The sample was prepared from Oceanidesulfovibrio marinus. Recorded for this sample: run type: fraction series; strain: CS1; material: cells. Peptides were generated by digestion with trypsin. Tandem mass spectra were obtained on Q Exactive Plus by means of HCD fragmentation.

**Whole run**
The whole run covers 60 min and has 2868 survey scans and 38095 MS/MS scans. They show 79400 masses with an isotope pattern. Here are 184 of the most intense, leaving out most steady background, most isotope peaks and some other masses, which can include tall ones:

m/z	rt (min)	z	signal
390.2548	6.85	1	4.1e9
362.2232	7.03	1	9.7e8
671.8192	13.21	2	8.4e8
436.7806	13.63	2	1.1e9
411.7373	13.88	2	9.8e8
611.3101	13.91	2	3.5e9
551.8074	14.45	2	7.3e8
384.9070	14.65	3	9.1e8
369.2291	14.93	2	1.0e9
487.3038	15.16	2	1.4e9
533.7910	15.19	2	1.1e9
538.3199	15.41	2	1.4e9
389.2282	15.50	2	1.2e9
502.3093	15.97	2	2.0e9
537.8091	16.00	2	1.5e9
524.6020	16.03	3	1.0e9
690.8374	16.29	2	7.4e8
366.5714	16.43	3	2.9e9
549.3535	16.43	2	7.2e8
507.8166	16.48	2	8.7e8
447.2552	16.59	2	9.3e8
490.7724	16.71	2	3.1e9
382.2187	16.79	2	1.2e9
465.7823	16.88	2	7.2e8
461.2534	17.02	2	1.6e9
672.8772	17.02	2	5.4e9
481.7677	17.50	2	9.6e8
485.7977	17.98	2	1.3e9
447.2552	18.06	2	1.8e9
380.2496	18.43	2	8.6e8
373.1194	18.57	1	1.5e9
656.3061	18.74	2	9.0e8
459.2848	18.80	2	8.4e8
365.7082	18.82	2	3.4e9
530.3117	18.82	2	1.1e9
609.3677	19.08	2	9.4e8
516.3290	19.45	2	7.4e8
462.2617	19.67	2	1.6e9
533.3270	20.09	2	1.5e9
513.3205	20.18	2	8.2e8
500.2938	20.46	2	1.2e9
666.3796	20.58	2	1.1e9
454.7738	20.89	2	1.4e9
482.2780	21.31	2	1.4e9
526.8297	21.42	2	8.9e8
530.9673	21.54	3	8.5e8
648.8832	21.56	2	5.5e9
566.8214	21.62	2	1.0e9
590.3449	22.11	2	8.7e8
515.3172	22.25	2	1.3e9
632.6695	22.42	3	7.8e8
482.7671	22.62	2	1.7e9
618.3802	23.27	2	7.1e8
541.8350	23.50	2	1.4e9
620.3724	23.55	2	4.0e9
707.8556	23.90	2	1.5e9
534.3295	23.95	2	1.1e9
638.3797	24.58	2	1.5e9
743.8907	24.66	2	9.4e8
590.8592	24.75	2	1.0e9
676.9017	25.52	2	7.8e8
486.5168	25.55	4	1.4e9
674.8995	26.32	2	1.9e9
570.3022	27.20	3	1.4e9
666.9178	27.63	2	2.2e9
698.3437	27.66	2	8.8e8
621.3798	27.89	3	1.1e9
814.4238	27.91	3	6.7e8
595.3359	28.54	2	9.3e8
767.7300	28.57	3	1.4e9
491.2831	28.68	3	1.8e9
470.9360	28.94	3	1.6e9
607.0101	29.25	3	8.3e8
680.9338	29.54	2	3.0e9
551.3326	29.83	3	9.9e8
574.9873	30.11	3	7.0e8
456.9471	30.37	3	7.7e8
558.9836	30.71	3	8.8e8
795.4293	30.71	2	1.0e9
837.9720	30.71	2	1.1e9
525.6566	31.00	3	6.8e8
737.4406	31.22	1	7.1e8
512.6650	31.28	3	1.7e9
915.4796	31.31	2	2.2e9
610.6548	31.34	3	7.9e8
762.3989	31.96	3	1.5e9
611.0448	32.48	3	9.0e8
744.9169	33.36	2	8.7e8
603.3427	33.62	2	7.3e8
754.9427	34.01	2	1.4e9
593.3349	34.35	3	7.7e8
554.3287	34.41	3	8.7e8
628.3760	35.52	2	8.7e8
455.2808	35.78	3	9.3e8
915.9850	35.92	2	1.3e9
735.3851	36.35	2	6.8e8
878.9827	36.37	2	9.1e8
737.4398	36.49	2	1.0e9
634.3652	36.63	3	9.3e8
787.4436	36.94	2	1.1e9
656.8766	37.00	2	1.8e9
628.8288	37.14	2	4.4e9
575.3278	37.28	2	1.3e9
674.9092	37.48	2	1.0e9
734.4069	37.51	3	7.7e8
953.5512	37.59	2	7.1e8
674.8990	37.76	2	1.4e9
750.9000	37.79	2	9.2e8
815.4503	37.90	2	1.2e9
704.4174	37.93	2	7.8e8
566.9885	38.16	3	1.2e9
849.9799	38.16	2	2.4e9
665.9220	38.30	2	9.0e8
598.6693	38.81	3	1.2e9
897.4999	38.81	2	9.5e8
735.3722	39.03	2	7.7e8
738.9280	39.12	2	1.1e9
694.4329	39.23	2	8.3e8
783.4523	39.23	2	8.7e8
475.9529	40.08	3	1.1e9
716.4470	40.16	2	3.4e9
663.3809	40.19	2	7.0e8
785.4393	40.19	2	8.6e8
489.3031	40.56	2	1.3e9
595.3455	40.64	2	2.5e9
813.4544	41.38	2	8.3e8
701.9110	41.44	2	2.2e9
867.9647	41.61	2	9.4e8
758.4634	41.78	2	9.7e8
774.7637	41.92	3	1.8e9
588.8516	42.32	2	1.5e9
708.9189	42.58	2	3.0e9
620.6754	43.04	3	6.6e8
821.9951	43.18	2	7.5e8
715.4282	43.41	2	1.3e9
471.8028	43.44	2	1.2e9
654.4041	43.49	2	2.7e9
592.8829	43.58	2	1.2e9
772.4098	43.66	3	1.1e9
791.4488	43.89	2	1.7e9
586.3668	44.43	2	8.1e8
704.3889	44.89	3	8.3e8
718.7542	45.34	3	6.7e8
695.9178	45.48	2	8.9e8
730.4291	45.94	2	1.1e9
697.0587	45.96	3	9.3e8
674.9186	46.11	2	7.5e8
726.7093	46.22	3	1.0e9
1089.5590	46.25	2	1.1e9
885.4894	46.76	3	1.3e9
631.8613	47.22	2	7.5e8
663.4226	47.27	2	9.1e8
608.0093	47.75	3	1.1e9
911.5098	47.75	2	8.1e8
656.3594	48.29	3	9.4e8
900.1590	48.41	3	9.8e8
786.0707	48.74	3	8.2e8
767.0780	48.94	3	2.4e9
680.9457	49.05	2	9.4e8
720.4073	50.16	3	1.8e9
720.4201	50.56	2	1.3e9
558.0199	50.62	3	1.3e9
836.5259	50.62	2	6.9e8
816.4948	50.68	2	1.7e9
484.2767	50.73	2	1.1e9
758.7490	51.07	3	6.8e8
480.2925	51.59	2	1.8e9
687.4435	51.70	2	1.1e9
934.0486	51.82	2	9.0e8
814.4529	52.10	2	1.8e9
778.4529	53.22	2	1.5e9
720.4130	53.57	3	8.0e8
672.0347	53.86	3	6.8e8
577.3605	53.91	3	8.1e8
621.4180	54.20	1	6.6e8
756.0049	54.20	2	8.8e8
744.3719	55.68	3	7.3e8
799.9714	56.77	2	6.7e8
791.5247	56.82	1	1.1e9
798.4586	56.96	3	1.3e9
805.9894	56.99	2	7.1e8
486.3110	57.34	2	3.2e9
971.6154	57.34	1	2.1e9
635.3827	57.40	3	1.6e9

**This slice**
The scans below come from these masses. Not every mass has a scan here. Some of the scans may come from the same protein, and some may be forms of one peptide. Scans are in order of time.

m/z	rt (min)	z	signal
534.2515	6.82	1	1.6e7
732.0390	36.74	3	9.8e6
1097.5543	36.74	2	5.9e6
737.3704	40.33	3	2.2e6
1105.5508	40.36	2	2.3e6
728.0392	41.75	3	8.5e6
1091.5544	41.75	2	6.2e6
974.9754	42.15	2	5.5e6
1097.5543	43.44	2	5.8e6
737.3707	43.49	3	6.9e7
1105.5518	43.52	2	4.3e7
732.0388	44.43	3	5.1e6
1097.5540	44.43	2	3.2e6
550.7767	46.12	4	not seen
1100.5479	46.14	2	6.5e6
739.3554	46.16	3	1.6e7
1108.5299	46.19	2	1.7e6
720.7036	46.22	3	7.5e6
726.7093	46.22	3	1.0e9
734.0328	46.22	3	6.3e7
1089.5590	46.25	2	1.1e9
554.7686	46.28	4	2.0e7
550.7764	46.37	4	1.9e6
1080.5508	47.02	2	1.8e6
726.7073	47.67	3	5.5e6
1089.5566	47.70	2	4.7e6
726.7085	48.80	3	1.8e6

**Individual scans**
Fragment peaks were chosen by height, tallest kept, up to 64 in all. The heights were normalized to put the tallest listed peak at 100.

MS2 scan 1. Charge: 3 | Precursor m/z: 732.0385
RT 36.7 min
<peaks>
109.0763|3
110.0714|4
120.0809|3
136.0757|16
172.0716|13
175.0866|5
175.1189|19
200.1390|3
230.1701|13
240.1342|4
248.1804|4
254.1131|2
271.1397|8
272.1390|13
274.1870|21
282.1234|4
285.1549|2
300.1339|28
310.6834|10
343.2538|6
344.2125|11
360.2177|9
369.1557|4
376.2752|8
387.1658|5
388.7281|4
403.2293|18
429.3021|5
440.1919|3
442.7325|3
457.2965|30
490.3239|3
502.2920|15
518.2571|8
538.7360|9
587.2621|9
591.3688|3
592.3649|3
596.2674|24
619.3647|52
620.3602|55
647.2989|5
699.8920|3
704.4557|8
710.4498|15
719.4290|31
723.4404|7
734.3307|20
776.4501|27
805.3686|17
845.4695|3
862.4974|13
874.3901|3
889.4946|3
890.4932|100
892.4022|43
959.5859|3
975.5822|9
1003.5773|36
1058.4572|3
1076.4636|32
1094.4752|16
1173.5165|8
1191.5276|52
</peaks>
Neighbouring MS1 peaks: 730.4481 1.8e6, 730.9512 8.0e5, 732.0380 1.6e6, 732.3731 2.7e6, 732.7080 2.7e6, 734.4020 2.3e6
Top hit: (tmt)-NIYVGNLPW(ox)SASEDEVR
Certainty: fairly confident
From: RNA-binding protein (DQK91_13565, A0A6P1ZFQ6)
Explained peaks: y1 (175.1189), y2 (274.1870), y3 (403.2293), y4 (518.2571), y5 (647.2989), y6 (734.3307), y7 (805.3686), y8 (892.4022), y9 (1094.4752), y10 (1191.5276), y10++ (596.2674), b1 (344.2125), b2 (457.2965), b3 (620.3602), b4 (719.4290), b5 (776.4501), b6 (890.4932), b7 (1003.5773), y8-H2O (874.3901), y9-H2O (1076.4636), y9-H2O++ (538.7360), y10-H2O (1173.5165), y10-H2O++ (587.2621), a2 (429.3021), a3 (592.3649), a6 (862.4974), a7 (975.5822), int GN (172.0716), int VGN (271.1397), int PW(ox)-CO (272.1390), int GNL (285.1549), int PW(ox) (300.1339), int PW(ox)S-H2O (369.1557), int PW(ox)S (387.1658), imm. Y (136.0757), intact tag (230.1701)

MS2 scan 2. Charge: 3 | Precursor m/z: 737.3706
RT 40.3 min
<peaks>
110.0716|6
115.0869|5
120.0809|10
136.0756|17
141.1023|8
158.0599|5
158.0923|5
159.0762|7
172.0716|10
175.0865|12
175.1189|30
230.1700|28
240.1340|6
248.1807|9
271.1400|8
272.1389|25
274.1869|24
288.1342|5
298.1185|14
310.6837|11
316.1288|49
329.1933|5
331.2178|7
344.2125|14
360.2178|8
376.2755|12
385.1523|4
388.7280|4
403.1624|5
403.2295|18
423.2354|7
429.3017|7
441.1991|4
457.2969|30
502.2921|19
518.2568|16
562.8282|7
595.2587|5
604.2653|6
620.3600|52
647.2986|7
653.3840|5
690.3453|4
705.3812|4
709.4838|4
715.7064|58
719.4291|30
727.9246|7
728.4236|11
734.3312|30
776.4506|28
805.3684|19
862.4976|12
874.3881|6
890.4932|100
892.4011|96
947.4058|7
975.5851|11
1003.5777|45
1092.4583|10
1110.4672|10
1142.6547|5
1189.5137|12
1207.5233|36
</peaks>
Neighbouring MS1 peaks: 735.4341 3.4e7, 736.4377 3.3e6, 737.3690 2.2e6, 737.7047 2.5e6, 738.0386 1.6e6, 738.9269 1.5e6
Against scan 1, this peptide measures about 16.00 Da heavier. Recurring here: scan 1's y1, y2, y3, y4, y5, y6, y7 and y8. Shifted by that mass, divided by the ion's charge: that scan's y9 to 1110.4672, y10 to 1207.5233, y10++ to 604.2653.
Top hit: (tmt)-NIYVGNLPW(diox)SASEDEVR
Certainty: fairly confident
From: RNA-binding protein (DQK91_13565, A0A6P1ZFQ6)
Explained peaks: y1 (175.1189), y2 (274.1869), y3 (403.2295), y4 (518.2568), y5 (647.2986), y6 (734.3312), y7 (805.3684), y8 (892.4011), y9 (1110.4672), y10 (1207.5233), y10++ (604.2653), b1 (344.2125), b2 (457.2969), b3 (620.3600), b4 (719.4291), b5 (776.4506), b6 (890.4932), b7 (1003.5777), y1-NH3 (158.0923), y8-H2O (874.3881), y9-H2O (1092.4583), y10-H2O (1189.5137), y10-H2O++ (595.2587), a2 (429.3017), a6 (862.4976), a7 (975.5851), int SA (159.0762), int GN (172.0716), int VGN (271.1400), int PW(diox)-CO (288.1342), int PW(diox) (316.1288), int PW(diox)S-H2O (385.1523), int PW(diox)S (403.1624), imm. Y (136.0756), intact tag (230.1700)

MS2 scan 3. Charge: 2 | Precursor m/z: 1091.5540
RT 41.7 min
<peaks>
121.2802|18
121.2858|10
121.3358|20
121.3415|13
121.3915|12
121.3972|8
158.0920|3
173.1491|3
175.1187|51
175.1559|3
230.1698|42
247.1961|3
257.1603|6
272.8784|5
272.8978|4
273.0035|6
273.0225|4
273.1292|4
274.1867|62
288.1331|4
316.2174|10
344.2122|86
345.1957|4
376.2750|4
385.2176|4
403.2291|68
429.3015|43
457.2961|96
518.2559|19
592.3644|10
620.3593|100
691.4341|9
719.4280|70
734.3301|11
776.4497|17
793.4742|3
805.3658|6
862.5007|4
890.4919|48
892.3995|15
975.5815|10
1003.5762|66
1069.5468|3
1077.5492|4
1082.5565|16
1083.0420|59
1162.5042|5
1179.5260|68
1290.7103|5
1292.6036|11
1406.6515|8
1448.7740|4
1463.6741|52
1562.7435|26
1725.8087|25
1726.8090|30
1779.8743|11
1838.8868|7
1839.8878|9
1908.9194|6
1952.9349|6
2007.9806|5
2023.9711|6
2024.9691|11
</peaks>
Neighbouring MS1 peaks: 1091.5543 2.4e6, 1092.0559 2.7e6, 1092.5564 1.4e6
Against scan 1, the neutral mass is about 12.00 Da lighter. Recurring here: that scan's b7, y1, y2, y3, y4, y6, y7 and y8. Shifted by that mass: scan 1's y10 to 1179.5260.
Top hit: (tmt)-NIYVGNLPW(kyn)SASEDEVR
Certainty: fairly confident
From: RNA-binding protein (DQK91_13565, A0A6P1ZFQ6)
Explained peaks: y1 (175.1187), y2 (274.1867), y3 (403.2291), y4 (518.2559), y6 (734.3301), y7 (805.3658), y8 (892.3995), y10 (1179.5260), y11 (1292.6036), y12 (1406.6515), y13 (1463.6741), y14 (1562.7435), y15 (1725.8087), y16 (1838.8868), b1 (344.2122), b2 (457.2961), b3 (620.3593), b4 (719.4280), b5 (776.4497), b6 (890.4919), b7 (1003.5762), b9 (1290.7103), b11 (1448.7740), b14 (1779.8743), b15 (1908.9194), b16 (2007.9806), y1-NH3 (158.0920), y2-NH3 (257.1603), y3-H2O (385.2176), y10-NH3 (1162.5042), a1 (316.2174), a2 (429.3015), a3 (592.3644), a4 (691.4341), a6 (862.5007), a7 (975.5815), prec-NH3++ (1083.0420), int PW(kyn) (288.1331), intact tag (230.1698), y15 iso1 (1726.8090), y16 iso1 (1839.8878)

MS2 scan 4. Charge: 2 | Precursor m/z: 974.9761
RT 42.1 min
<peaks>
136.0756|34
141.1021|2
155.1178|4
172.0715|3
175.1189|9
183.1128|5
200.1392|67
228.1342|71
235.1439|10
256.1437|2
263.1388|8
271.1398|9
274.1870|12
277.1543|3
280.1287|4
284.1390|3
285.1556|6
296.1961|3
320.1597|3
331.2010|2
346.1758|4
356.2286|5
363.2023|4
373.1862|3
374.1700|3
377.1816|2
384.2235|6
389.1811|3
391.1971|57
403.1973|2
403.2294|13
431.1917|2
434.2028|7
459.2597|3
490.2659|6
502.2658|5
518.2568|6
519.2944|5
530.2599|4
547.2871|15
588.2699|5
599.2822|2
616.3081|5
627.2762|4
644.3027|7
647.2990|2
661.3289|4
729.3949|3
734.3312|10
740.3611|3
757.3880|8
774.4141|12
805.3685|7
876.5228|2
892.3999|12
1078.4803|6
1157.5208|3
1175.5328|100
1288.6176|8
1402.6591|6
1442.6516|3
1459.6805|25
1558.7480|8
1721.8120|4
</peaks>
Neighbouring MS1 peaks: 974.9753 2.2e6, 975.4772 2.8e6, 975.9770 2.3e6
Relative to scan 3, this peptide measures about 233.16 Da lighter. Shared peaks include scan 3's y1, y2, y3, y4, y6, y7 and y8.
Top hit: NIYVGNLPWSASEDEVR
Certainty: confident
From: RNA-binding protein (DQK91_13565, A0A6P1ZFQ6)
Explained peaks: y1 (175.1189), y2 (274.1870), y3 (403.2294), y4 (518.2568), y5 (647.2990), y6 (734.3312), y7 (805.3685), y8 (892.3999), y9 (1078.4803), y10 (1175.5328), y10++ (588.2699), y11 (1288.6176), y12 (1402.6591), y13 (1459.6805), y14 (1558.7480), y15 (1721.8120), b2 (228.1342), b3 (391.1971), b4 (490.2659), b5 (547.2871), b6 (661.3289), b7 (774.4141), y10-H2O (1157.5208), y13-NH3 (1442.6516), b3-H2O (373.1862), b3-NH3 (374.1700), b5-NH3 (530.2599), b6-NH3 (644.3027), b7-NH3 (757.3880), a2 (200.1392), a3 (363.2023), a5 (519.2944), int GN (172.0715), int YV-CO (235.1439), int PW-CO (256.1437), int YV (263.1388), int VGN (271.1398), int IY (277.1543), int PW (284.1390), int GNL (285.1556), int YVG (320.1597), int VGNL (384.2235), int YVGN (434.2028), imm. Y (136.0756)

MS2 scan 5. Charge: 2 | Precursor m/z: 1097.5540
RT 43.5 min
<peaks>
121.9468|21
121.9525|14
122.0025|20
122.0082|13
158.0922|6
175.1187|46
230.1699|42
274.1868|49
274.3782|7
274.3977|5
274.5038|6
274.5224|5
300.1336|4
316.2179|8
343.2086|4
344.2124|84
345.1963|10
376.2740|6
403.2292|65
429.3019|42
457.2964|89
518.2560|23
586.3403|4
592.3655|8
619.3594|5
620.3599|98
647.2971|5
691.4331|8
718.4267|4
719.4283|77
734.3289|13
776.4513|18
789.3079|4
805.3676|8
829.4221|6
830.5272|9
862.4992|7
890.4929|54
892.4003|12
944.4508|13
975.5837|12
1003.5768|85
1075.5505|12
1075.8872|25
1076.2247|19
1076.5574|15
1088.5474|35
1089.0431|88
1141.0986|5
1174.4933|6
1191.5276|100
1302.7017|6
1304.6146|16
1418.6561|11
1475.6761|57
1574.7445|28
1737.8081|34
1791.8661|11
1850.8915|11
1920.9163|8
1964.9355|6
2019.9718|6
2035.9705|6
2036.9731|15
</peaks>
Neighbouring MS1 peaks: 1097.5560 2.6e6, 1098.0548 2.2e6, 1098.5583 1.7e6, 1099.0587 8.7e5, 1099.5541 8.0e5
The same neutral mass as scan 1, in a different charge state, but 7 min later. The peaks in common include that scan's y2, y3, y4, y5, y6, y7, y8 and y10.
Top hit: (tmt)-NIYVGNLPW(ox)SASEDEVR
Certainty: leaning
From: RNA-binding protein (DQK91_13565, A0A6P1ZFQ6), if the peptide is right
Explained peaks: y1 (175.1187), y2 (274.1868), y3 (403.2292), y4 (518.2560), y5 (647.2971), y6 (734.3289), y7 (805.3676), y8 (892.4003), y10 (1191.5276), y11 (1304.6146), y12 (1418.6561), y13 (1475.6761), y14 (1574.7445), y15 (1737.8081), y16 (1850.8915), b1 (344.2124), b2 (457.2964), b3 (620.3599), b4 (719.4283), b5 (776.4513), b6 (890.4929), b7 (1003.5768), b9 (1302.7017), b14 (1791.8661), b15 (1920.9163), b16 (2019.9718), y1-NH3 (158.0922), y10-NH3 (1174.4933), a1 (316.2179), a2 (429.3019), a3 (592.3655), a4 (691.4331), a6 (862.4992), a7 (975.5837), prec-H2O++ (1088.5474), prec-NH3++ (1089.0431), int PW(ox) (300.1336), intact tag (230.1699)

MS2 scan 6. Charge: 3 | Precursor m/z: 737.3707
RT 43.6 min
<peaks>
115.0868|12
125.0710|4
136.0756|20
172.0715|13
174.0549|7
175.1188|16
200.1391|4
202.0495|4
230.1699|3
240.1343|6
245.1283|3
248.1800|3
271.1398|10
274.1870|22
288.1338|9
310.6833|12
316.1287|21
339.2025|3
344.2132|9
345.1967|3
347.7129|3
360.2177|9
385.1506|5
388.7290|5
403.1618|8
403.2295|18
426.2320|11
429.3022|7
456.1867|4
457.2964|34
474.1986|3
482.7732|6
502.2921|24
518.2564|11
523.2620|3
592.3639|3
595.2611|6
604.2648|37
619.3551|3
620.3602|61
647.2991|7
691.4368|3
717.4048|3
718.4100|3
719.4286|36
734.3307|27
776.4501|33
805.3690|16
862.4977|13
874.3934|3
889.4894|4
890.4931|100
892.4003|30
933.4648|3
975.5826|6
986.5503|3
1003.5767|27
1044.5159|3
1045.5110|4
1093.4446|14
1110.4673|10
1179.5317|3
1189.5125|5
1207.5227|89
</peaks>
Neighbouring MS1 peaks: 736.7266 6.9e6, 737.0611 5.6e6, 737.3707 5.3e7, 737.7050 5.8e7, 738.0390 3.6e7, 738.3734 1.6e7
The same precursor as scan 2, but 3 min later. Shared peaks include that scan's y4, y5, y6, y7, y8, y9, y10 and y10++.
Top hit: (tmt)-NIYVGNLPW(diox)SASEDEVR
Certainty: fairly confident
From: RNA-binding protein (DQK91_13565, A0A6P1ZFQ6)
Explained peaks: y1 (175.1188), y2 (274.1870), y3 (403.2295), y4 (518.2564), y5 (647.2991), y6 (734.3307), y7 (805.3690), y8 (892.4003), y9 (1110.4673), y10 (1207.5227), y10++ (604.2648), b1 (344.2132), b2 (457.2964), b3 (620.3602), b4 (719.4286), b5 (776.4501), b6 (890.4931), b7 (1003.5767), y8-H2O (874.3934), y9-NH3 (1093.4446), y10-H2O (1189.5125), y10-H2O++ (595.2611), b7-NH3 (986.5503), a2 (429.3022), a3 (592.3639), a4 (691.4368), a6 (862.4977), a7 (975.5826), int GN (172.0715), int VGN (271.1398), int PW(diox)-CO (288.1338), int PW(diox) (316.1287), int PW(diox)S-H2O (385.1506), int PW(diox)S (403.1618), int PW(diox)SA (474.1986), imm. Y (136.0756), intact tag (230.1699)

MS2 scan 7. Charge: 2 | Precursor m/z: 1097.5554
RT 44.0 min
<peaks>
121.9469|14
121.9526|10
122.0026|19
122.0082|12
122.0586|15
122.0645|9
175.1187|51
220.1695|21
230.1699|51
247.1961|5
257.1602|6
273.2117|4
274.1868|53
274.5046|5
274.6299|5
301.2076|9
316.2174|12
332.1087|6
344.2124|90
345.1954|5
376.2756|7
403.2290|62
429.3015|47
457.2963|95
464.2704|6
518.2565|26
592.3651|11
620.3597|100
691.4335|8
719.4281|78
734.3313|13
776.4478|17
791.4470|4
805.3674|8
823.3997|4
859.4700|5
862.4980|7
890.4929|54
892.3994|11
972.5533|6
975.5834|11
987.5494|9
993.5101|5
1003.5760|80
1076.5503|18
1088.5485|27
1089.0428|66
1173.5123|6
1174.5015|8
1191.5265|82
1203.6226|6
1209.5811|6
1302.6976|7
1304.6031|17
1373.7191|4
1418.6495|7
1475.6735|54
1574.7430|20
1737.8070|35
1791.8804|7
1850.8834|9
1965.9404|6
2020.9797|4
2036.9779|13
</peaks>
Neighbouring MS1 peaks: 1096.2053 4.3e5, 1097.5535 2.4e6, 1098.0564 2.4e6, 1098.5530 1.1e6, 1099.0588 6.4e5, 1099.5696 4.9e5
Same neutral mass as scan 1, in a different charge state, but 7 min later. Recurring here: that scan's y1, y2, y3, y4, y6, y7, y8 and y10.
Top hit: (tmt)-NIYVGNLPW(ox)SASEDEVR
Certainty: leaning
From: RNA-binding protein (DQK91_13565, A0A6P1ZFQ6), if the peptide is right
Explained peaks: y1 (175.1187), y2 (274.1868), y3 (403.2290), y4 (518.2565), y6 (734.3313), y7 (805.3674), y8 (892.3994), y10 (1191.5265), y11 (1304.6031), y12 (1418.6495), y13 (1475.6735), y14 (1574.7430), y15 (1737.8070), y16 (1850.8834), b1 (344.2124), b2 (457.2963), b3 (620.3597), b4 (719.4281), b5 (776.4478), b6 (890.4929), b7 (1003.5760), b9 (1302.6976), b14 (1791.8804), y2-NH3 (257.1602), y10-H2O (1173.5123), y10-NH3 (1174.5015), a1 (316.2174), a2 (429.3015), a3 (592.3651), a4 (691.4335), a6 (862.4980), a7 (975.5834), prec-H2O++ (1088.5485), prec-NH3++ (1089.0428), int SED (332.1087), intact tag (230.1699)

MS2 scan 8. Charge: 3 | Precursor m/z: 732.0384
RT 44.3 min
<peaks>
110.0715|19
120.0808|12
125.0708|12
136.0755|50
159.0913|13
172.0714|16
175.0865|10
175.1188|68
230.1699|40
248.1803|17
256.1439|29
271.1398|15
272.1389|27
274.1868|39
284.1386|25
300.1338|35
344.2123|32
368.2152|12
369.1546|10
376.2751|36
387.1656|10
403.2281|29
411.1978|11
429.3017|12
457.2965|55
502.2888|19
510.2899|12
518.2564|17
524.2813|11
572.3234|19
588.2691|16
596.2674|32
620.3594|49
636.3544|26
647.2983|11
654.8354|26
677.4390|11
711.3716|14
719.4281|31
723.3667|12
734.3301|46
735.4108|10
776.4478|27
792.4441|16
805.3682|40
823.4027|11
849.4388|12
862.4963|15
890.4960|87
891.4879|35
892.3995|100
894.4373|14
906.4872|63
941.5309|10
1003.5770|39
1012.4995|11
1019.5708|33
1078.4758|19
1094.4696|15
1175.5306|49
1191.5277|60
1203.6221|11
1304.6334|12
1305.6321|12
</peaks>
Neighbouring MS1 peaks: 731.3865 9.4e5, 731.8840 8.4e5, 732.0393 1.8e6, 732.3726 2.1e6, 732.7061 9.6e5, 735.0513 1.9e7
The same precursor as scan 1, but 8 min later. Recurring here: that scan's y4, y5, y6, y7, y8, y9, y10 and y10++.
Top hit: (tmt)-NIYVGNLPW(ox)SASEDEVR
Certainty: leaning
From: RNA-binding protein (DQK91_13565, A0A6P1ZFQ6), if the peptide is right
Explained peaks: y1 (175.1188), y2 (274.1868), y3 (403.2281), y4 (518.2564), y5 (647.2983), y6 (734.3301), y7 (805.3682), y8 (892.3995), y9 (1094.4696), y10 (1191.5277), y10++ (596.2674), b1 (344.2123), b2 (457.2965), b3 (620.3594), b4 (719.4281), b5 (776.4478), b6 (890.4960), b7 (1003.5770), a2 (429.3017), a6 (862.4963), int GN (172.0714), int VGN (271.1398), int PW(ox)-CO (272.1389), int PW(ox) (300.1338), int PW(ox)S-H2O (369.1546), int PW(ox)S (387.1656), imm. Y (136.0755), imm. W (159.0913), intact tag (230.1699)

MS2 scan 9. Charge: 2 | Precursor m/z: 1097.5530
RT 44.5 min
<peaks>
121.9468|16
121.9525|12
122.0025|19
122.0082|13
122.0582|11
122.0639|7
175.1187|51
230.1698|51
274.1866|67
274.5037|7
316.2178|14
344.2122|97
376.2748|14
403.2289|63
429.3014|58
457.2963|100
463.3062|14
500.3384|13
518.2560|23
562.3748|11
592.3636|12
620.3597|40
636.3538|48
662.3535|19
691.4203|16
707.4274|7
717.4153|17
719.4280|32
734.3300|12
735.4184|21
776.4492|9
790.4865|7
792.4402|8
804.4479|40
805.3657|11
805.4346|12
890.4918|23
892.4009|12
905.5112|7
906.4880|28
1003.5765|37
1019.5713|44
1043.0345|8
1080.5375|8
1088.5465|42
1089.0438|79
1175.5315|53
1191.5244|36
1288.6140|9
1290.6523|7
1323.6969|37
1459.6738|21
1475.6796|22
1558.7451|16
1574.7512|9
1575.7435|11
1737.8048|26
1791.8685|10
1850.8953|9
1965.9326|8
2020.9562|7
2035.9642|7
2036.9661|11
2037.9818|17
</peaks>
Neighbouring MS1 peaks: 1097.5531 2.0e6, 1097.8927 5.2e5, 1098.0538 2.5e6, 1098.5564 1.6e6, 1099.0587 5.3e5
The same neutral mass as scan 1, in a different charge state, but 8 min later. Shared peaks include that scan's y1, y2, y3, y4, y6, y7, y8 and y10.
Top hit: (tmt)-NIYVGNLPW(ox)SASEDEVR
Certainty: leaning
From: RNA-binding protein (DQK91_13565, A0A6P1ZFQ6), if the peptide is right
Explained peaks: y1 (175.1187), y2 (274.1866), y3 (403.2289), y4 (518.2560), y6 (734.3300), y7 (805.3657), y8 (892.4009), y10 (1191.5244), y13 (1475.6796), y14 (1574.7512), y15 (1737.8048), y16 (1850.8953), b1 (344.2122), b2 (457.2963), b3 (620.3597), b4 (719.4280), b5 (776.4492), b6 (890.4918), b7 (1003.5765), b14 (1791.8685), a1 (316.2178), a2 (429.3014), a3 (592.3636), prec-H2O++ (1088.5465), prec-NH3++ (1089.0438), intact tag (230.1698), y14 iso1 (1575.7435)

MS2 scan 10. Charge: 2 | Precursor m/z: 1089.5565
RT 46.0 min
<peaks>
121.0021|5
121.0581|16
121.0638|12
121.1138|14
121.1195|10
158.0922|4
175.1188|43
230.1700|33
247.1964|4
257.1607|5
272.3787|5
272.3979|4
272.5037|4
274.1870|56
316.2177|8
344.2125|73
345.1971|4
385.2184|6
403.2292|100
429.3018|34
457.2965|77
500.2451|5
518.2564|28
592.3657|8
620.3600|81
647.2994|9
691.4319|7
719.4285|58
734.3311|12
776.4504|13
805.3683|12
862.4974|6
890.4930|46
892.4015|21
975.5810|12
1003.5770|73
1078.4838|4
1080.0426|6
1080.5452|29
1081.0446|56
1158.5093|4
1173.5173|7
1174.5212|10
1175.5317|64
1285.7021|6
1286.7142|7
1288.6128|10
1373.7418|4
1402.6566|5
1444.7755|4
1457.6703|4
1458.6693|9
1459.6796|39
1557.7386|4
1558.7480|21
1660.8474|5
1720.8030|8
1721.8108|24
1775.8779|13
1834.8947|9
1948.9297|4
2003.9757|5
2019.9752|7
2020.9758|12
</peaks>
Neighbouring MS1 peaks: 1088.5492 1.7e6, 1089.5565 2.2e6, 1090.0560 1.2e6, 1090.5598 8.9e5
Against scan 4, the neutral mass is about 229.16 Da heavier. Recurring here: that scan's y8, y9, y10, y11, y12, y13, y14 and y15. Shifted by that mass: scan 4's b2 to 457.2965, b3 to 620.3600, b4 to 719.4285, b5 to 776.4504, b6 to 890.4930.
Top hit: (tmt)-NIYVGNLPWSASEDEVR
Certainty: confident
From: RNA-binding protein (DQK91_13565, A0A6P1ZFQ6)
Explained peaks: y1 (175.1188), y2 (274.1870), y3 (403.2292), y4 (518.2564), y5 (647.2994), y6 (734.3311), y7 (805.3683), y8 (892.4015), y9 (1078.4838), y10 (1175.5317), y11 (1288.6128), y12 (1402.6566), y13 (1459.6796), y14 (1558.7480), y15 (1721.8108), y16 (1834.8947), b1 (344.2125), b2 (457.2965), b3 (620.3600), b4 (719.4285), b5 (776.4504), b6 (890.4930), b7 (1003.5770), b9 (1286.7142), b10 (1373.7418), b11 (1444.7755), b13 (1660.8474), b14 (1775.8779), b16 (2003.9757), y1-NH3 (158.0922), y2-NH3 (257.1607), y3-H2O (385.2184), y4-H2O (500.2451), y10-NH3 (1158.5093), a1 (316.2177), a2 (429.3018), a3 (592.3657), a4 (691.4319), a6 (862.4974), a7 (975.5810), prec-H2O++ (1080.5452), prec-NH3++ (1081.0446), intact tag (230.1700)

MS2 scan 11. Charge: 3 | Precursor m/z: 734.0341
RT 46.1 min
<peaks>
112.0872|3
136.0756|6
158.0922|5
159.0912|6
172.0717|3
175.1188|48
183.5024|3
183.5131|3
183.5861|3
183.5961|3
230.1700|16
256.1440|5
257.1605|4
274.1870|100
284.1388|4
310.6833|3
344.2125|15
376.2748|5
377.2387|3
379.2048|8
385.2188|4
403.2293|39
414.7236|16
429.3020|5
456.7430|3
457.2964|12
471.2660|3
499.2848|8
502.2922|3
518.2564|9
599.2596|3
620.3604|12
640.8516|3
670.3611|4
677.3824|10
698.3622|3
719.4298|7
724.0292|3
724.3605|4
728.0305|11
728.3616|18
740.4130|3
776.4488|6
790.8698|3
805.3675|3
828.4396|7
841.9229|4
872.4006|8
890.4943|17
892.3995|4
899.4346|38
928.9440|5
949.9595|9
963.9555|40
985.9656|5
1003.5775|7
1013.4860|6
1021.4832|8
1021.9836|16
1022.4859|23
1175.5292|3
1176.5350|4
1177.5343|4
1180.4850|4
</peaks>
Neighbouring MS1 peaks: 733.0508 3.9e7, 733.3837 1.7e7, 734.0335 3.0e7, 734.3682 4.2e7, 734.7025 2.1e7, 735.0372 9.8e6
Top hit: unknown

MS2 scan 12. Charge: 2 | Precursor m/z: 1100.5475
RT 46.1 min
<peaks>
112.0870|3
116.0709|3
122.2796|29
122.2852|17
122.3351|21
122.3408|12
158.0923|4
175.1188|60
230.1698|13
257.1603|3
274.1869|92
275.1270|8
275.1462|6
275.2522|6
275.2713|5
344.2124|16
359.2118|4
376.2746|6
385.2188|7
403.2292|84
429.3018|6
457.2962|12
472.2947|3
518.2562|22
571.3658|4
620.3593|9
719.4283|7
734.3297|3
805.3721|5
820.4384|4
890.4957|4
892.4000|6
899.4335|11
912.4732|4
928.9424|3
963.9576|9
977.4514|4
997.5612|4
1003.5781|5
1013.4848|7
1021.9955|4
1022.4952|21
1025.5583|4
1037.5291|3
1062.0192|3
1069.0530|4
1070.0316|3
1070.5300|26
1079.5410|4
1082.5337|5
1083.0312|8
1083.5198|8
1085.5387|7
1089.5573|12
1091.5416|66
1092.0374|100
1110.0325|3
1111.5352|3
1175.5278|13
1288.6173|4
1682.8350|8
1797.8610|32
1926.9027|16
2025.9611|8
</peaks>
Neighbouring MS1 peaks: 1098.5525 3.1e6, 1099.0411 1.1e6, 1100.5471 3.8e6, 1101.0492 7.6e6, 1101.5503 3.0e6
Top hit: no peptide assigned

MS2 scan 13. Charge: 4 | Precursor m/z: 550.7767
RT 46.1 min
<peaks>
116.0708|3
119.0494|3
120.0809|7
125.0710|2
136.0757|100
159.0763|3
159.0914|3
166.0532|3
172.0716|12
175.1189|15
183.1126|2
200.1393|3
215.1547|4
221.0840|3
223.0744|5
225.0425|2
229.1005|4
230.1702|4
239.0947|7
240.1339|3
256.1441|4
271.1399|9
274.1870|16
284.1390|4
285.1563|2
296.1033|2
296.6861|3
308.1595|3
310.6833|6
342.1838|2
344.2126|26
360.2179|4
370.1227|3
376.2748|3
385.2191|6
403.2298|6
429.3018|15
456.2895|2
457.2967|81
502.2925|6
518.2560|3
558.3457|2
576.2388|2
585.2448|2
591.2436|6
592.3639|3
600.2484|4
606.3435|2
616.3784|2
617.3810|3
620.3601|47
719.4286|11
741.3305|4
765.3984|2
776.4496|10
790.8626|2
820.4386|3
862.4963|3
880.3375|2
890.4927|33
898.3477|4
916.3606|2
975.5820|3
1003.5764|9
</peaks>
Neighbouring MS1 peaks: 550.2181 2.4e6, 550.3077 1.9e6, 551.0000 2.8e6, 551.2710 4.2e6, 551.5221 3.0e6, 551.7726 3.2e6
Compared with scan 10, the neutral mass is about 21.98 Da heavier. Recurring here: scan 10's b4, b5, b6, b7, y1, y2, y3 and y4.
Top hit: (tmt)-NIYVGNLPWSASEDEVR with a sodium ion in place of a proton (+21.982 Da); the site is not settled
Certainty: fairly confident
From: RNA-binding protein (DQK91_13565, A0A6P1ZFQ6)
Explained peaks: y1 (175.1189), y2 (274.1870), y3 (403.2298), y4 (518.2560), y13++ (741.3305), y14++ (790.8626), b1 (344.2126), b2 (457.2967), b3 (620.3601), b4 (719.4286), b5 (776.4496), b6 (890.4927), b7 (1003.5764), y3-H2O (385.2191), a2 (429.3018), a3 (592.3639), a6 (862.4963), a7 (975.5820), int SA (159.0763), int GN (172.0716), int PW-CO (256.1441), int VGN (271.1399), int PW (284.1390), int GNL (285.1563), imm. Y (136.0757), imm. W (159.0914), intact tag (230.1702)

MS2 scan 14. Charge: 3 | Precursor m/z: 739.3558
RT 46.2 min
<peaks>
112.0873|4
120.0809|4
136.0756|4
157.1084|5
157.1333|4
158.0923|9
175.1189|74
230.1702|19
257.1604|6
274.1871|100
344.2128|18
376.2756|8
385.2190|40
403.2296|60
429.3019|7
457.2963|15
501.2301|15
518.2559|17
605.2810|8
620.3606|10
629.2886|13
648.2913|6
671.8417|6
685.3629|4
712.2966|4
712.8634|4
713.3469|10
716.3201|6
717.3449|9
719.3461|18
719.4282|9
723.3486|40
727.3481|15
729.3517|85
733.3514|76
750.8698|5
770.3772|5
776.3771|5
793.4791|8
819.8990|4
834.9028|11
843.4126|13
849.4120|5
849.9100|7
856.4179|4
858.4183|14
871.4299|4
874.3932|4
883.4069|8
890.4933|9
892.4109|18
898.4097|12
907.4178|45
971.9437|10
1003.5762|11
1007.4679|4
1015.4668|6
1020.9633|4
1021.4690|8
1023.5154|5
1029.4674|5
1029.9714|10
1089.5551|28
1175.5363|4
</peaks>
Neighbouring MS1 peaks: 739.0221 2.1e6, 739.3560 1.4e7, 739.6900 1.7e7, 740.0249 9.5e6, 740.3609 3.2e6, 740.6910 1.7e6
Compared with scan 10, the neutral mass is about 37.95 Da heavier. The peaks in common include scan 10's b3, b4, b6, b7, y1, y2, y3 and y4.
Top hit: (tmt)-NIYVGNLPWSASEDEVR plus a calcium ion in place of two protons (+37.947 Da), site not determined
Certainty: fairly confident
From: RNA-binding protein (DQK91_13565, A0A6P1ZFQ6)
Explained peaks: y1 (175.1189), y2 (274.1871), y3 (403.2296), y4 (518.2559), b1 (344.2128), b2 (457.2963), b3 (620.3606), b4 (719.4282), b6 (890.4933), b7 (1003.5762), y1-H2O (157.1084), y1-NH3 (158.0923), y2-NH3 (257.1604), y3-H2O (385.2190), y4-NH3 (501.2301), y12-NH3++ (712.2966), a2 (429.3019), prec-H2O+++ (733.3514), imm. R-NH3 (112.0873), imm. Y (136.0756), intact tag (230.1702)

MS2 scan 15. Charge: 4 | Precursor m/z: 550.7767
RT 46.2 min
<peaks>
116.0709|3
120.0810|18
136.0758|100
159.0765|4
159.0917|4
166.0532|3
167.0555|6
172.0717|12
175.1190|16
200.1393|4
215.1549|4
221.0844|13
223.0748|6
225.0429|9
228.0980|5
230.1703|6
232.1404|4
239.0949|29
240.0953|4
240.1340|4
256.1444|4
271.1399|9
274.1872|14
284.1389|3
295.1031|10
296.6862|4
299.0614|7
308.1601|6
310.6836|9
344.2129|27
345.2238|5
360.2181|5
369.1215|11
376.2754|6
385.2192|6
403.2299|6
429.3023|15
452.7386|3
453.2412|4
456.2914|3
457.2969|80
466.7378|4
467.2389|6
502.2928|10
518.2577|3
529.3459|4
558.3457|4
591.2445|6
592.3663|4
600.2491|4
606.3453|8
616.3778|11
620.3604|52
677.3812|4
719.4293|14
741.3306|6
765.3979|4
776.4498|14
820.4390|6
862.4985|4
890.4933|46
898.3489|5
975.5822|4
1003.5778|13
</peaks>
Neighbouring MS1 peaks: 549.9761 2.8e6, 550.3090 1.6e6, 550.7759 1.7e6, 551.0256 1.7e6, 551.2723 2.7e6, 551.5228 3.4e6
The same precursor as scan 13 and at about the same time. Recurring here: that scan's b5, b6, b7, y1, y2, y3, y4 and y13++.
Top hit: (tmt)-NIYVGNLPWSASEDEVR + a sodium ion in place of a proton (+21.982 Da) (site open)
Certainty: fairly confident
From: RNA-binding protein (DQK91_13565, A0A6P1ZFQ6)
Explained peaks: y1 (175.1190), y2 (274.1872), y3 (403.2299), y4 (518.2577), y13++ (741.3306), b1 (344.2129), b2 (457.2969), b3 (620.3604), b4 (719.4293), b5 (776.4498), b6 (890.4933), b7 (1003.5778), y3-H2O (385.2192), a2 (429.3023), a3 (592.3663), a6 (862.4985), a7 (975.5822), int SA (159.0765), int GN (172.0717), int PW-CO (256.1444), int VGN (271.1399), int PW (284.1389), imm. Y (136.0758), imm. W (159.0917), intact tag (230.1703)

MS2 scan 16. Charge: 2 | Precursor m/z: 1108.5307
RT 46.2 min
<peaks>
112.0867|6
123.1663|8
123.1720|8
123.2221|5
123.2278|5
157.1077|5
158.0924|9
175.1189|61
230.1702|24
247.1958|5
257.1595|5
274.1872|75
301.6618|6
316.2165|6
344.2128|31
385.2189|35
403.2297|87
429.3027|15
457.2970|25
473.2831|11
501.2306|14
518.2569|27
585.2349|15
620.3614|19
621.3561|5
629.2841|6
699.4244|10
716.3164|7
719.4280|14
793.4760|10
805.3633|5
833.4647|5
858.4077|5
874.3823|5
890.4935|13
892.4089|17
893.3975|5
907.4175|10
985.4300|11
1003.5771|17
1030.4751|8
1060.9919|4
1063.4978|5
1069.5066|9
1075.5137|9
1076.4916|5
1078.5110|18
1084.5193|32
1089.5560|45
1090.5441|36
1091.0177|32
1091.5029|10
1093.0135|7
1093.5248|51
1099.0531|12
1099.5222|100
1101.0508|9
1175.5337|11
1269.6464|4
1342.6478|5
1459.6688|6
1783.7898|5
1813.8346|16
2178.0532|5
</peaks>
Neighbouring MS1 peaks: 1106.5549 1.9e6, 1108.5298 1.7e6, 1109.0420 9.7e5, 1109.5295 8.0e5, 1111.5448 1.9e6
The same neutral mass and time as scan 14, whose b2, b3, b4, b6, b7, y2, y3 and y4 are here too. So this is probably the same peptide, though this scan can't settle it alone.
Top hit: not identified

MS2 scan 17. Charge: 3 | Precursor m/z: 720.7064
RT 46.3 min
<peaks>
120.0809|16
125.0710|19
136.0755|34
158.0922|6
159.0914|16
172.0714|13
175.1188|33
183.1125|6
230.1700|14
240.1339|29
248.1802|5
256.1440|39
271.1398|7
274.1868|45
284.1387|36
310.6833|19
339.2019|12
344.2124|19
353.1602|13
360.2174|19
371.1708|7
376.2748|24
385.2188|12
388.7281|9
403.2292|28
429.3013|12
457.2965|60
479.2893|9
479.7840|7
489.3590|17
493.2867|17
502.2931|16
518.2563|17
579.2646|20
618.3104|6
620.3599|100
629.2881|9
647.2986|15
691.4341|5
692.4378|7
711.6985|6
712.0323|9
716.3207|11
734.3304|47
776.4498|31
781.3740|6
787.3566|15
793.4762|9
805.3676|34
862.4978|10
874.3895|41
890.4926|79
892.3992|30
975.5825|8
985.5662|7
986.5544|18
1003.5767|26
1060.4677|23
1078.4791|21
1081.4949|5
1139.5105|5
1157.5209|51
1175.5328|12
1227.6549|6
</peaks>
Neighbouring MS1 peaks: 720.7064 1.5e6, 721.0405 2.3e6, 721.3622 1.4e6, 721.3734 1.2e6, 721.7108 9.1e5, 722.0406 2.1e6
Top hit: no confident match

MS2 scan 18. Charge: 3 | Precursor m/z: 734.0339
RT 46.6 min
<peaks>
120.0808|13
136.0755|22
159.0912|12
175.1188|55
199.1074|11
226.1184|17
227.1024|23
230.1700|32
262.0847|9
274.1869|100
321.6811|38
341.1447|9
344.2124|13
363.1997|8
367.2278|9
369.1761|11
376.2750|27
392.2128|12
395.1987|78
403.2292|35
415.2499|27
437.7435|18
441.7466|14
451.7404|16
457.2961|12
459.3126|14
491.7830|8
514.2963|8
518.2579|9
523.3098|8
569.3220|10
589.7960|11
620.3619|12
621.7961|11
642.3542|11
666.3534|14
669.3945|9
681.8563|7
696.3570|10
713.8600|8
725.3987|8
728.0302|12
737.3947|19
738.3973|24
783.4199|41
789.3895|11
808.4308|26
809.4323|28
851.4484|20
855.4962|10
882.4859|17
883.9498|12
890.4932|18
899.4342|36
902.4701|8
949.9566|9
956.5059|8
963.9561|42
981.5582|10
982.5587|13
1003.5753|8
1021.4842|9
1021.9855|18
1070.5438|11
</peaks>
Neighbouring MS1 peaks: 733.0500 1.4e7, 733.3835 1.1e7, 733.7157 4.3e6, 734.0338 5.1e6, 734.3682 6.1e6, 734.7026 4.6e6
Same neutral mass as scan 13, in a different charge state and at about the same time. The peaks in common include scan 13's b2, b3, b6, b7, y1, y2, y3 and y4.
Top hit: (tmt)-NIYVGNLPWSASEDEVR, carrying a sodium ion in place of a proton (+21.982 Da) at an undetermined site
Certainty: fairly confident
From: RNA-binding protein (DQK91_13565, A0A6P1ZFQ6)
Explained peaks: y1 (175.1188), y2 (274.1869), y3 (403.2292), y4 (518.2579), b1 (344.2124), b2 (457.2961), b3 (620.3619), b6 (890.4932), b7 (1003.5753), prec-H2O+++ (728.0302), imm. Y (136.0755), imm. W (159.0912), intact tag (230.1700)

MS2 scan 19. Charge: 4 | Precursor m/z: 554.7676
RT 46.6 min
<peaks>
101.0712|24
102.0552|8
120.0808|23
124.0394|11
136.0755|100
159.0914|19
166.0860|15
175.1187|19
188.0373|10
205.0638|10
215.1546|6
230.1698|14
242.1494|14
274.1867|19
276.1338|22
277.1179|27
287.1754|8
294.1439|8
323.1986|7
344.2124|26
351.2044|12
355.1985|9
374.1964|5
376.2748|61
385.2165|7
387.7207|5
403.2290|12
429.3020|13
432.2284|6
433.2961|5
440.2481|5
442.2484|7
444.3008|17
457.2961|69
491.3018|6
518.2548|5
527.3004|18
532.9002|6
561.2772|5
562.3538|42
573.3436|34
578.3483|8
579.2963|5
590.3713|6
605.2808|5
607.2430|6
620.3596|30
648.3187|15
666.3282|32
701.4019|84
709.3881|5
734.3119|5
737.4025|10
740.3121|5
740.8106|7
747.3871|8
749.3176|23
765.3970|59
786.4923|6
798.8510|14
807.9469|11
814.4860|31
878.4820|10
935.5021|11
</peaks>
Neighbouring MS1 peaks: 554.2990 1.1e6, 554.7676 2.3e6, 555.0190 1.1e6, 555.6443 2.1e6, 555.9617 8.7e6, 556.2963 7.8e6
Same neutral mass as scan 14, at another charge and at about the same time. Recurring here: that scan's b1, b2, b3, y1, y2, y3 and y4.
Top hit: (tmt)-NIYVGNLPWSASEDEVR with a calcium ion in place of two protons (+37.947 Da) (unlocalised)
Certainty: fairly confident
From: RNA-binding protein (DQK91_13565, A0A6P1ZFQ6)
Explained peaks: y1 (175.1187), y2 (274.1867), y3 (403.2290), y4 (518.2548), y10++ (607.2430), y13++ (749.3176), y14++ (798.8510), b1 (344.2124), b2 (457.2961), b3 (620.3596), y3-H2O (385.2165), y13-H2O++ (740.3121), a2 (429.3020), imm. E (102.0552), imm. Y (136.0755), imm. W (159.0914), intact tag (230.1698), y13-H2O++ iso1 (740.8106)

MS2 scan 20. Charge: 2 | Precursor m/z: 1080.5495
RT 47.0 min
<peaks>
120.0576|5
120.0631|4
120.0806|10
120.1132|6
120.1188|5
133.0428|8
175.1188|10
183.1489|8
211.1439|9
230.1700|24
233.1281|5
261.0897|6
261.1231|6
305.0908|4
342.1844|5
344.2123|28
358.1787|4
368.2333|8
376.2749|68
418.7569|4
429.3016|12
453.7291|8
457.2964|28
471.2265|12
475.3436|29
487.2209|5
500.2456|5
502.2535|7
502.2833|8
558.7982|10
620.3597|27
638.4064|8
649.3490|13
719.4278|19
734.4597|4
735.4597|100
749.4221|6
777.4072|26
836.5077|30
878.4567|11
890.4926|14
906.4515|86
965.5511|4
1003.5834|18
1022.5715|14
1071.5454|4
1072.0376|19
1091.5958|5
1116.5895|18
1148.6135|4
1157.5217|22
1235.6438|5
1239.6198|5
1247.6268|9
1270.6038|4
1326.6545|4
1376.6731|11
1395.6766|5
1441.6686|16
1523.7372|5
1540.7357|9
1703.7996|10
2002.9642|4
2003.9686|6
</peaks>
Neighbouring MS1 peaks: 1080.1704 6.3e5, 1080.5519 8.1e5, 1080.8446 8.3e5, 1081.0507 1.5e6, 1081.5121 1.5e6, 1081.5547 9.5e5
Top hit: (tmt)-NIYVGNLPWSASED(-h2o)EVR
Certainty: tentative
Alternative assignments: (tmt)-NIYVGNLPWSASEDE(-h2o)VR (doubtful)
Too few site-determining ions to place the modification firmly.
From: RNA-binding protein (DQK91_13565, A0A6P1ZFQ6), if the peptide is right
Explained peaks (top candidate): y1 (175.1188), y4 (500.2456), y10 (1157.5217), y11 (1270.6038), y13 (1441.6686), y14 (1540.7357), y15 (1703.7996), b1 (344.2123), b2 (457.2964), b3 (620.3597), b4 (719.4278), b6 (890.4926), b7 (1003.5834), a2 (429.3016), prec-H2O++ (1071.5454), prec-NH3++ (1072.0376), intact tag (230.1700)

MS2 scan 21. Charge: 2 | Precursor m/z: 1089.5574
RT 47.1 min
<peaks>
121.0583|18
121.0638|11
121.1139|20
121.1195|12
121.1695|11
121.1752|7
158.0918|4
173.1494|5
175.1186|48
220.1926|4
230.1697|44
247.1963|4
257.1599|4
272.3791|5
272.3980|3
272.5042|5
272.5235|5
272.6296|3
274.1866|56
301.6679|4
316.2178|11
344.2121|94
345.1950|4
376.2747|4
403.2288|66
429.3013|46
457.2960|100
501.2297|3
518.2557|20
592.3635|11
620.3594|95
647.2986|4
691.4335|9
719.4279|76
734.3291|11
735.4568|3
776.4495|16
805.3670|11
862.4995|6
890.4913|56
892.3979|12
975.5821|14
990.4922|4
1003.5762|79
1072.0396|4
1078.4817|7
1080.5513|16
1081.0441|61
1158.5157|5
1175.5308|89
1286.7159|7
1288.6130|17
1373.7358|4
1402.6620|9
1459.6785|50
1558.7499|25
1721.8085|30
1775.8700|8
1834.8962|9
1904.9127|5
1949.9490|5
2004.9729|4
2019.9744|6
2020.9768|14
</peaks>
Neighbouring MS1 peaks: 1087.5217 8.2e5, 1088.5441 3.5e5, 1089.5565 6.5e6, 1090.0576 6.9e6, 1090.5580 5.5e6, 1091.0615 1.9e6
Same precursor as scan 10. Shared peaks include scan 10's y9, y10, y11, y12, y13, y14, y15 and y16.
Top hit: (tmt)-NIYVGNLPWSASEDEVR
Certainty: confident
From: RNA-binding protein (DQK91_13565, A0A6P1ZFQ6)
Explained peaks: y1 (175.1186), y2 (274.1866), y3 (403.2288), y4 (518.2557), y5 (647.2986), y6 (734.3291), y7 (805.3670), y8 (892.3979), y9 (1078.4817), y10 (1175.5308), y11 (1288.6130), y12 (1402.6620), y13 (1459.6785), y14 (1558.7499), y15 (1721.8085), y16 (1834.8962), b1 (344.2121), b2 (457.2960), b3 (620.3594), b4 (719.4279), b5 (776.4495), b6 (890.4913), b7 (1003.5762), b9 (1286.7159), b10 (1373.7358), b14 (1775.8700), b15 (1904.9127), y1-NH3 (158.0918), y2-NH3 (257.1599), y4-NH3 (501.2297), a1 (316.2178), a2 (429.3013), a3 (592.3635), a4 (691.4335), a6 (862.4995), a7 (975.5821), prec-H2O++ (1080.5513), prec-NH3++ (1081.0441), intact tag (230.1697)

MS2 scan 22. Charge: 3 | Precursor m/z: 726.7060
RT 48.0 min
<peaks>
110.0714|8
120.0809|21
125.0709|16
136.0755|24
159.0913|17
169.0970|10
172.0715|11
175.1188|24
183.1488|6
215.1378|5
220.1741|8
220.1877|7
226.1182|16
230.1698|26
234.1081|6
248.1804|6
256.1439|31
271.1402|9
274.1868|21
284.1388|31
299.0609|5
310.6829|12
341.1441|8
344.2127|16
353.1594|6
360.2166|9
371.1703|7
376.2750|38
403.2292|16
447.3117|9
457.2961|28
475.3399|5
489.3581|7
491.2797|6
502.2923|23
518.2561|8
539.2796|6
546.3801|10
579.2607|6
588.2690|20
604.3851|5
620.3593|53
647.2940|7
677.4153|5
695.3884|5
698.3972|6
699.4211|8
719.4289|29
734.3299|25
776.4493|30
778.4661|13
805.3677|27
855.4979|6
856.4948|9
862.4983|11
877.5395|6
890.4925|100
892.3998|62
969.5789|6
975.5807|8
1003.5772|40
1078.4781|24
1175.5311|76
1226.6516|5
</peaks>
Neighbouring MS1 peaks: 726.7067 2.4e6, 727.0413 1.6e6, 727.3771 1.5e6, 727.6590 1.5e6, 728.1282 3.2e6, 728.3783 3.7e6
Same neutral mass as scan 10, in a different charge state, but 2 min later. Shared peaks include that scan's y3, y4, y5, y6, y7, y8, y9 and y10.
Top hit: (tmt)-NIYVGNLPWSASEDEVR
Certainty: confident
From: RNA-binding protein (DQK91_13565, A0A6P1ZFQ6)
Explained peaks: y1 (175.1188), y2 (274.1868), y3 (403.2292), y4 (518.2561), y5 (647.2940), y6 (734.3299), y7 (805.3677), y8 (892.3998), y9 (1078.4781), y10 (1175.5311), y10++ (588.2690), b1 (344.2127), b2 (457.2961), b3 (620.3593), b4 (719.4289), b5 (776.4493), b6 (890.4925), b7 (1003.5772), y10-H2O++ (579.2607), a6 (862.4983), a7 (975.5807), int GN (172.0715), int PW-CO (256.1439), int VGN (271.1402), int PW (284.1388), int PWS-H2O (353.1594), int PWS (371.1703), imm. Y (136.0755), imm. W (159.0913), intact tag (230.1698)

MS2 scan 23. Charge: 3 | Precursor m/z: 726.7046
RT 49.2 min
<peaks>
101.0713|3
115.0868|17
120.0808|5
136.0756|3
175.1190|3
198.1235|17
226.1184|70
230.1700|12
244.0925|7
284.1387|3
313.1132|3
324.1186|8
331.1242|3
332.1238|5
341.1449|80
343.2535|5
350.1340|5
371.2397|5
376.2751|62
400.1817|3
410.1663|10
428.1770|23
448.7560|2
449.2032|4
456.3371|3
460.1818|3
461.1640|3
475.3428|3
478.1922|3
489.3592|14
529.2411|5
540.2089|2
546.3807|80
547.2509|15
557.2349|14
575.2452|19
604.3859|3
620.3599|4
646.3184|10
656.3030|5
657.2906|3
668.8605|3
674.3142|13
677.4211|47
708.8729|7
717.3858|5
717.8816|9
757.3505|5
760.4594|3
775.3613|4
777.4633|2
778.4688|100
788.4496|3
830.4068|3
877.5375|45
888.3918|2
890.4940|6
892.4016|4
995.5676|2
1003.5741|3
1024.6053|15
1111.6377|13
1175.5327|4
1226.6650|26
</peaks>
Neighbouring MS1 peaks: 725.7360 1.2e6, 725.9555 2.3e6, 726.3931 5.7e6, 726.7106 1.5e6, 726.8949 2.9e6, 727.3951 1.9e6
The same precursor as scan 22. Shared peaks include that scan's b3, b6, b7, y1, y8 and y10.
Top hit: (tmt)-NIYVGNLPWSASEDEVR
Certainty: fairly confident
From: RNA-binding protein (DQK91_13565, A0A6P1ZFQ6)
Explained peaks: y1 (175.1190), y8 (892.4016), y10 (1175.5327), b3 (620.3599), b6 (890.4940), b7 (1003.5741), imm. Y (136.0756), intact tag (230.1700)

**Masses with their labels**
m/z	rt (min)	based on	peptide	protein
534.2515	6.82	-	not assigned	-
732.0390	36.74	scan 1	(tmt)-NIYVGNLPW(ox)SASEDEVR	RNA-binding protein (A0A6P1ZFQ6)
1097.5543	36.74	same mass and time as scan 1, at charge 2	(tmt)-NIYVGNLPW(ox)SASEDEVR	RNA-binding protein (A0A6P1ZFQ6)
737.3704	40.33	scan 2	(tmt)-NIYVGNLPW(diox)SASEDEVR	RNA-binding protein (A0A6P1ZFQ6)
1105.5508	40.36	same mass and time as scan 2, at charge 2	(tmt)-NIYVGNLPW(diox)SASEDEVR	RNA-binding protein (A0A6P1ZFQ6)
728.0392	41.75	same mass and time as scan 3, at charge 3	(tmt)-NIYVGNLPW(kyn)SASEDEVR	RNA-binding protein (A0A6P1ZFQ6)
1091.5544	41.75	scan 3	(tmt)-NIYVGNLPW(kyn)SASEDEVR	RNA-binding protein (A0A6P1ZFQ6)
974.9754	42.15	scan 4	NIYVGNLPWSASEDEVR	RNA-binding protein (A0A6P1ZFQ6)
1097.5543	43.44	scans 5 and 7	(tmt)-NIYVGNLPW(ox)SASEDEVR (uncertain)	RNA-binding protein (A0A6P1ZFQ6), if the peptide is right
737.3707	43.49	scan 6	(tmt)-NIYVGNLPW(diox)SASEDEVR	RNA-binding protein (A0A6P1ZFQ6)
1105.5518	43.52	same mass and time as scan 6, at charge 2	(tmt)-NIYVGNLPW(diox)SASEDEVR	RNA-binding protein (A0A6P1ZFQ6)
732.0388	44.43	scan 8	(tmt)-NIYVGNLPW(ox)SASEDEVR (uncertain)	RNA-binding protein (A0A6P1ZFQ6), if the peptide is right
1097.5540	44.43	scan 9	(tmt)-NIYVGNLPW(ox)SASEDEVR (uncertain)	RNA-binding protein (A0A6P1ZFQ6), if the peptide is right
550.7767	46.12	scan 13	(tmt)-NIYVGNLPWSASEDEVR and a sodium ion in place of a proton (+21.982 Da), position not fixed by the fragments	RNA-binding protein (A0A6P1ZFQ6)
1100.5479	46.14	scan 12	not assigned	-
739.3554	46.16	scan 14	(tmt)-NIYVGNLPWSASEDEVR plus a calcium ion in place of two protons (+37.947 Da), site not determined	RNA-binding protein (A0A6P1ZFQ6)
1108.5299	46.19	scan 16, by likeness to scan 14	(tmt)-NIYVGNLPWSASEDEVR and a calcium ion in place of two protons (+37.947 Da), position not fixed by the fragments	RNA-binding protein (A0A6P1ZFQ6)
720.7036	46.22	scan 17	not assigned	-
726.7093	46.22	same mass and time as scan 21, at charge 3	(tmt)-NIYVGNLPWSASEDEVR	RNA-binding protein (A0A6P1ZFQ6)
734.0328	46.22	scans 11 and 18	(tmt)-NIYVGNLPWSASEDEVR + a sodium ion in place of a proton (+21.982 Da) (site open)	RNA-binding protein (A0A6P1ZFQ6)
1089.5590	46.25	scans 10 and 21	(tmt)-NIYVGNLPWSASEDEVR	RNA-binding protein (A0A6P1ZFQ6)
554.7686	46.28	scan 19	(tmt)-NIYVGNLPWSASEDEVR with a calcium ion in place of two protons (+37.947 Da); the site is not settled	RNA-binding protein (A0A6P1ZFQ6)
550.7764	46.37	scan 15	(tmt)-NIYVGNLPWSASEDEVR and a sodium ion in place of a proton (+21.982 Da), position not fixed by the fragments	RNA-binding protein (A0A6P1ZFQ6)
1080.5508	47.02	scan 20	(tmt)-NIYVGNLPWSASED(-h2o)EVR (only a guess)	RNA-binding protein (A0A6P1ZFQ6), if the peptide is right
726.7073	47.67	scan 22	(tmt)-NIYVGNLPWSASEDEVR	RNA-binding protein (A0A6P1ZFQ6)
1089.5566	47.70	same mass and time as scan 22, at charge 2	(tmt)-NIYVGNLPWSASEDEVR	RNA-binding protein (A0A6P1ZFQ6)
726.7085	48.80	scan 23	(tmt)-NIYVGNLPWSASEDEVR	RNA-binding protein (A0A6P1ZFQ6)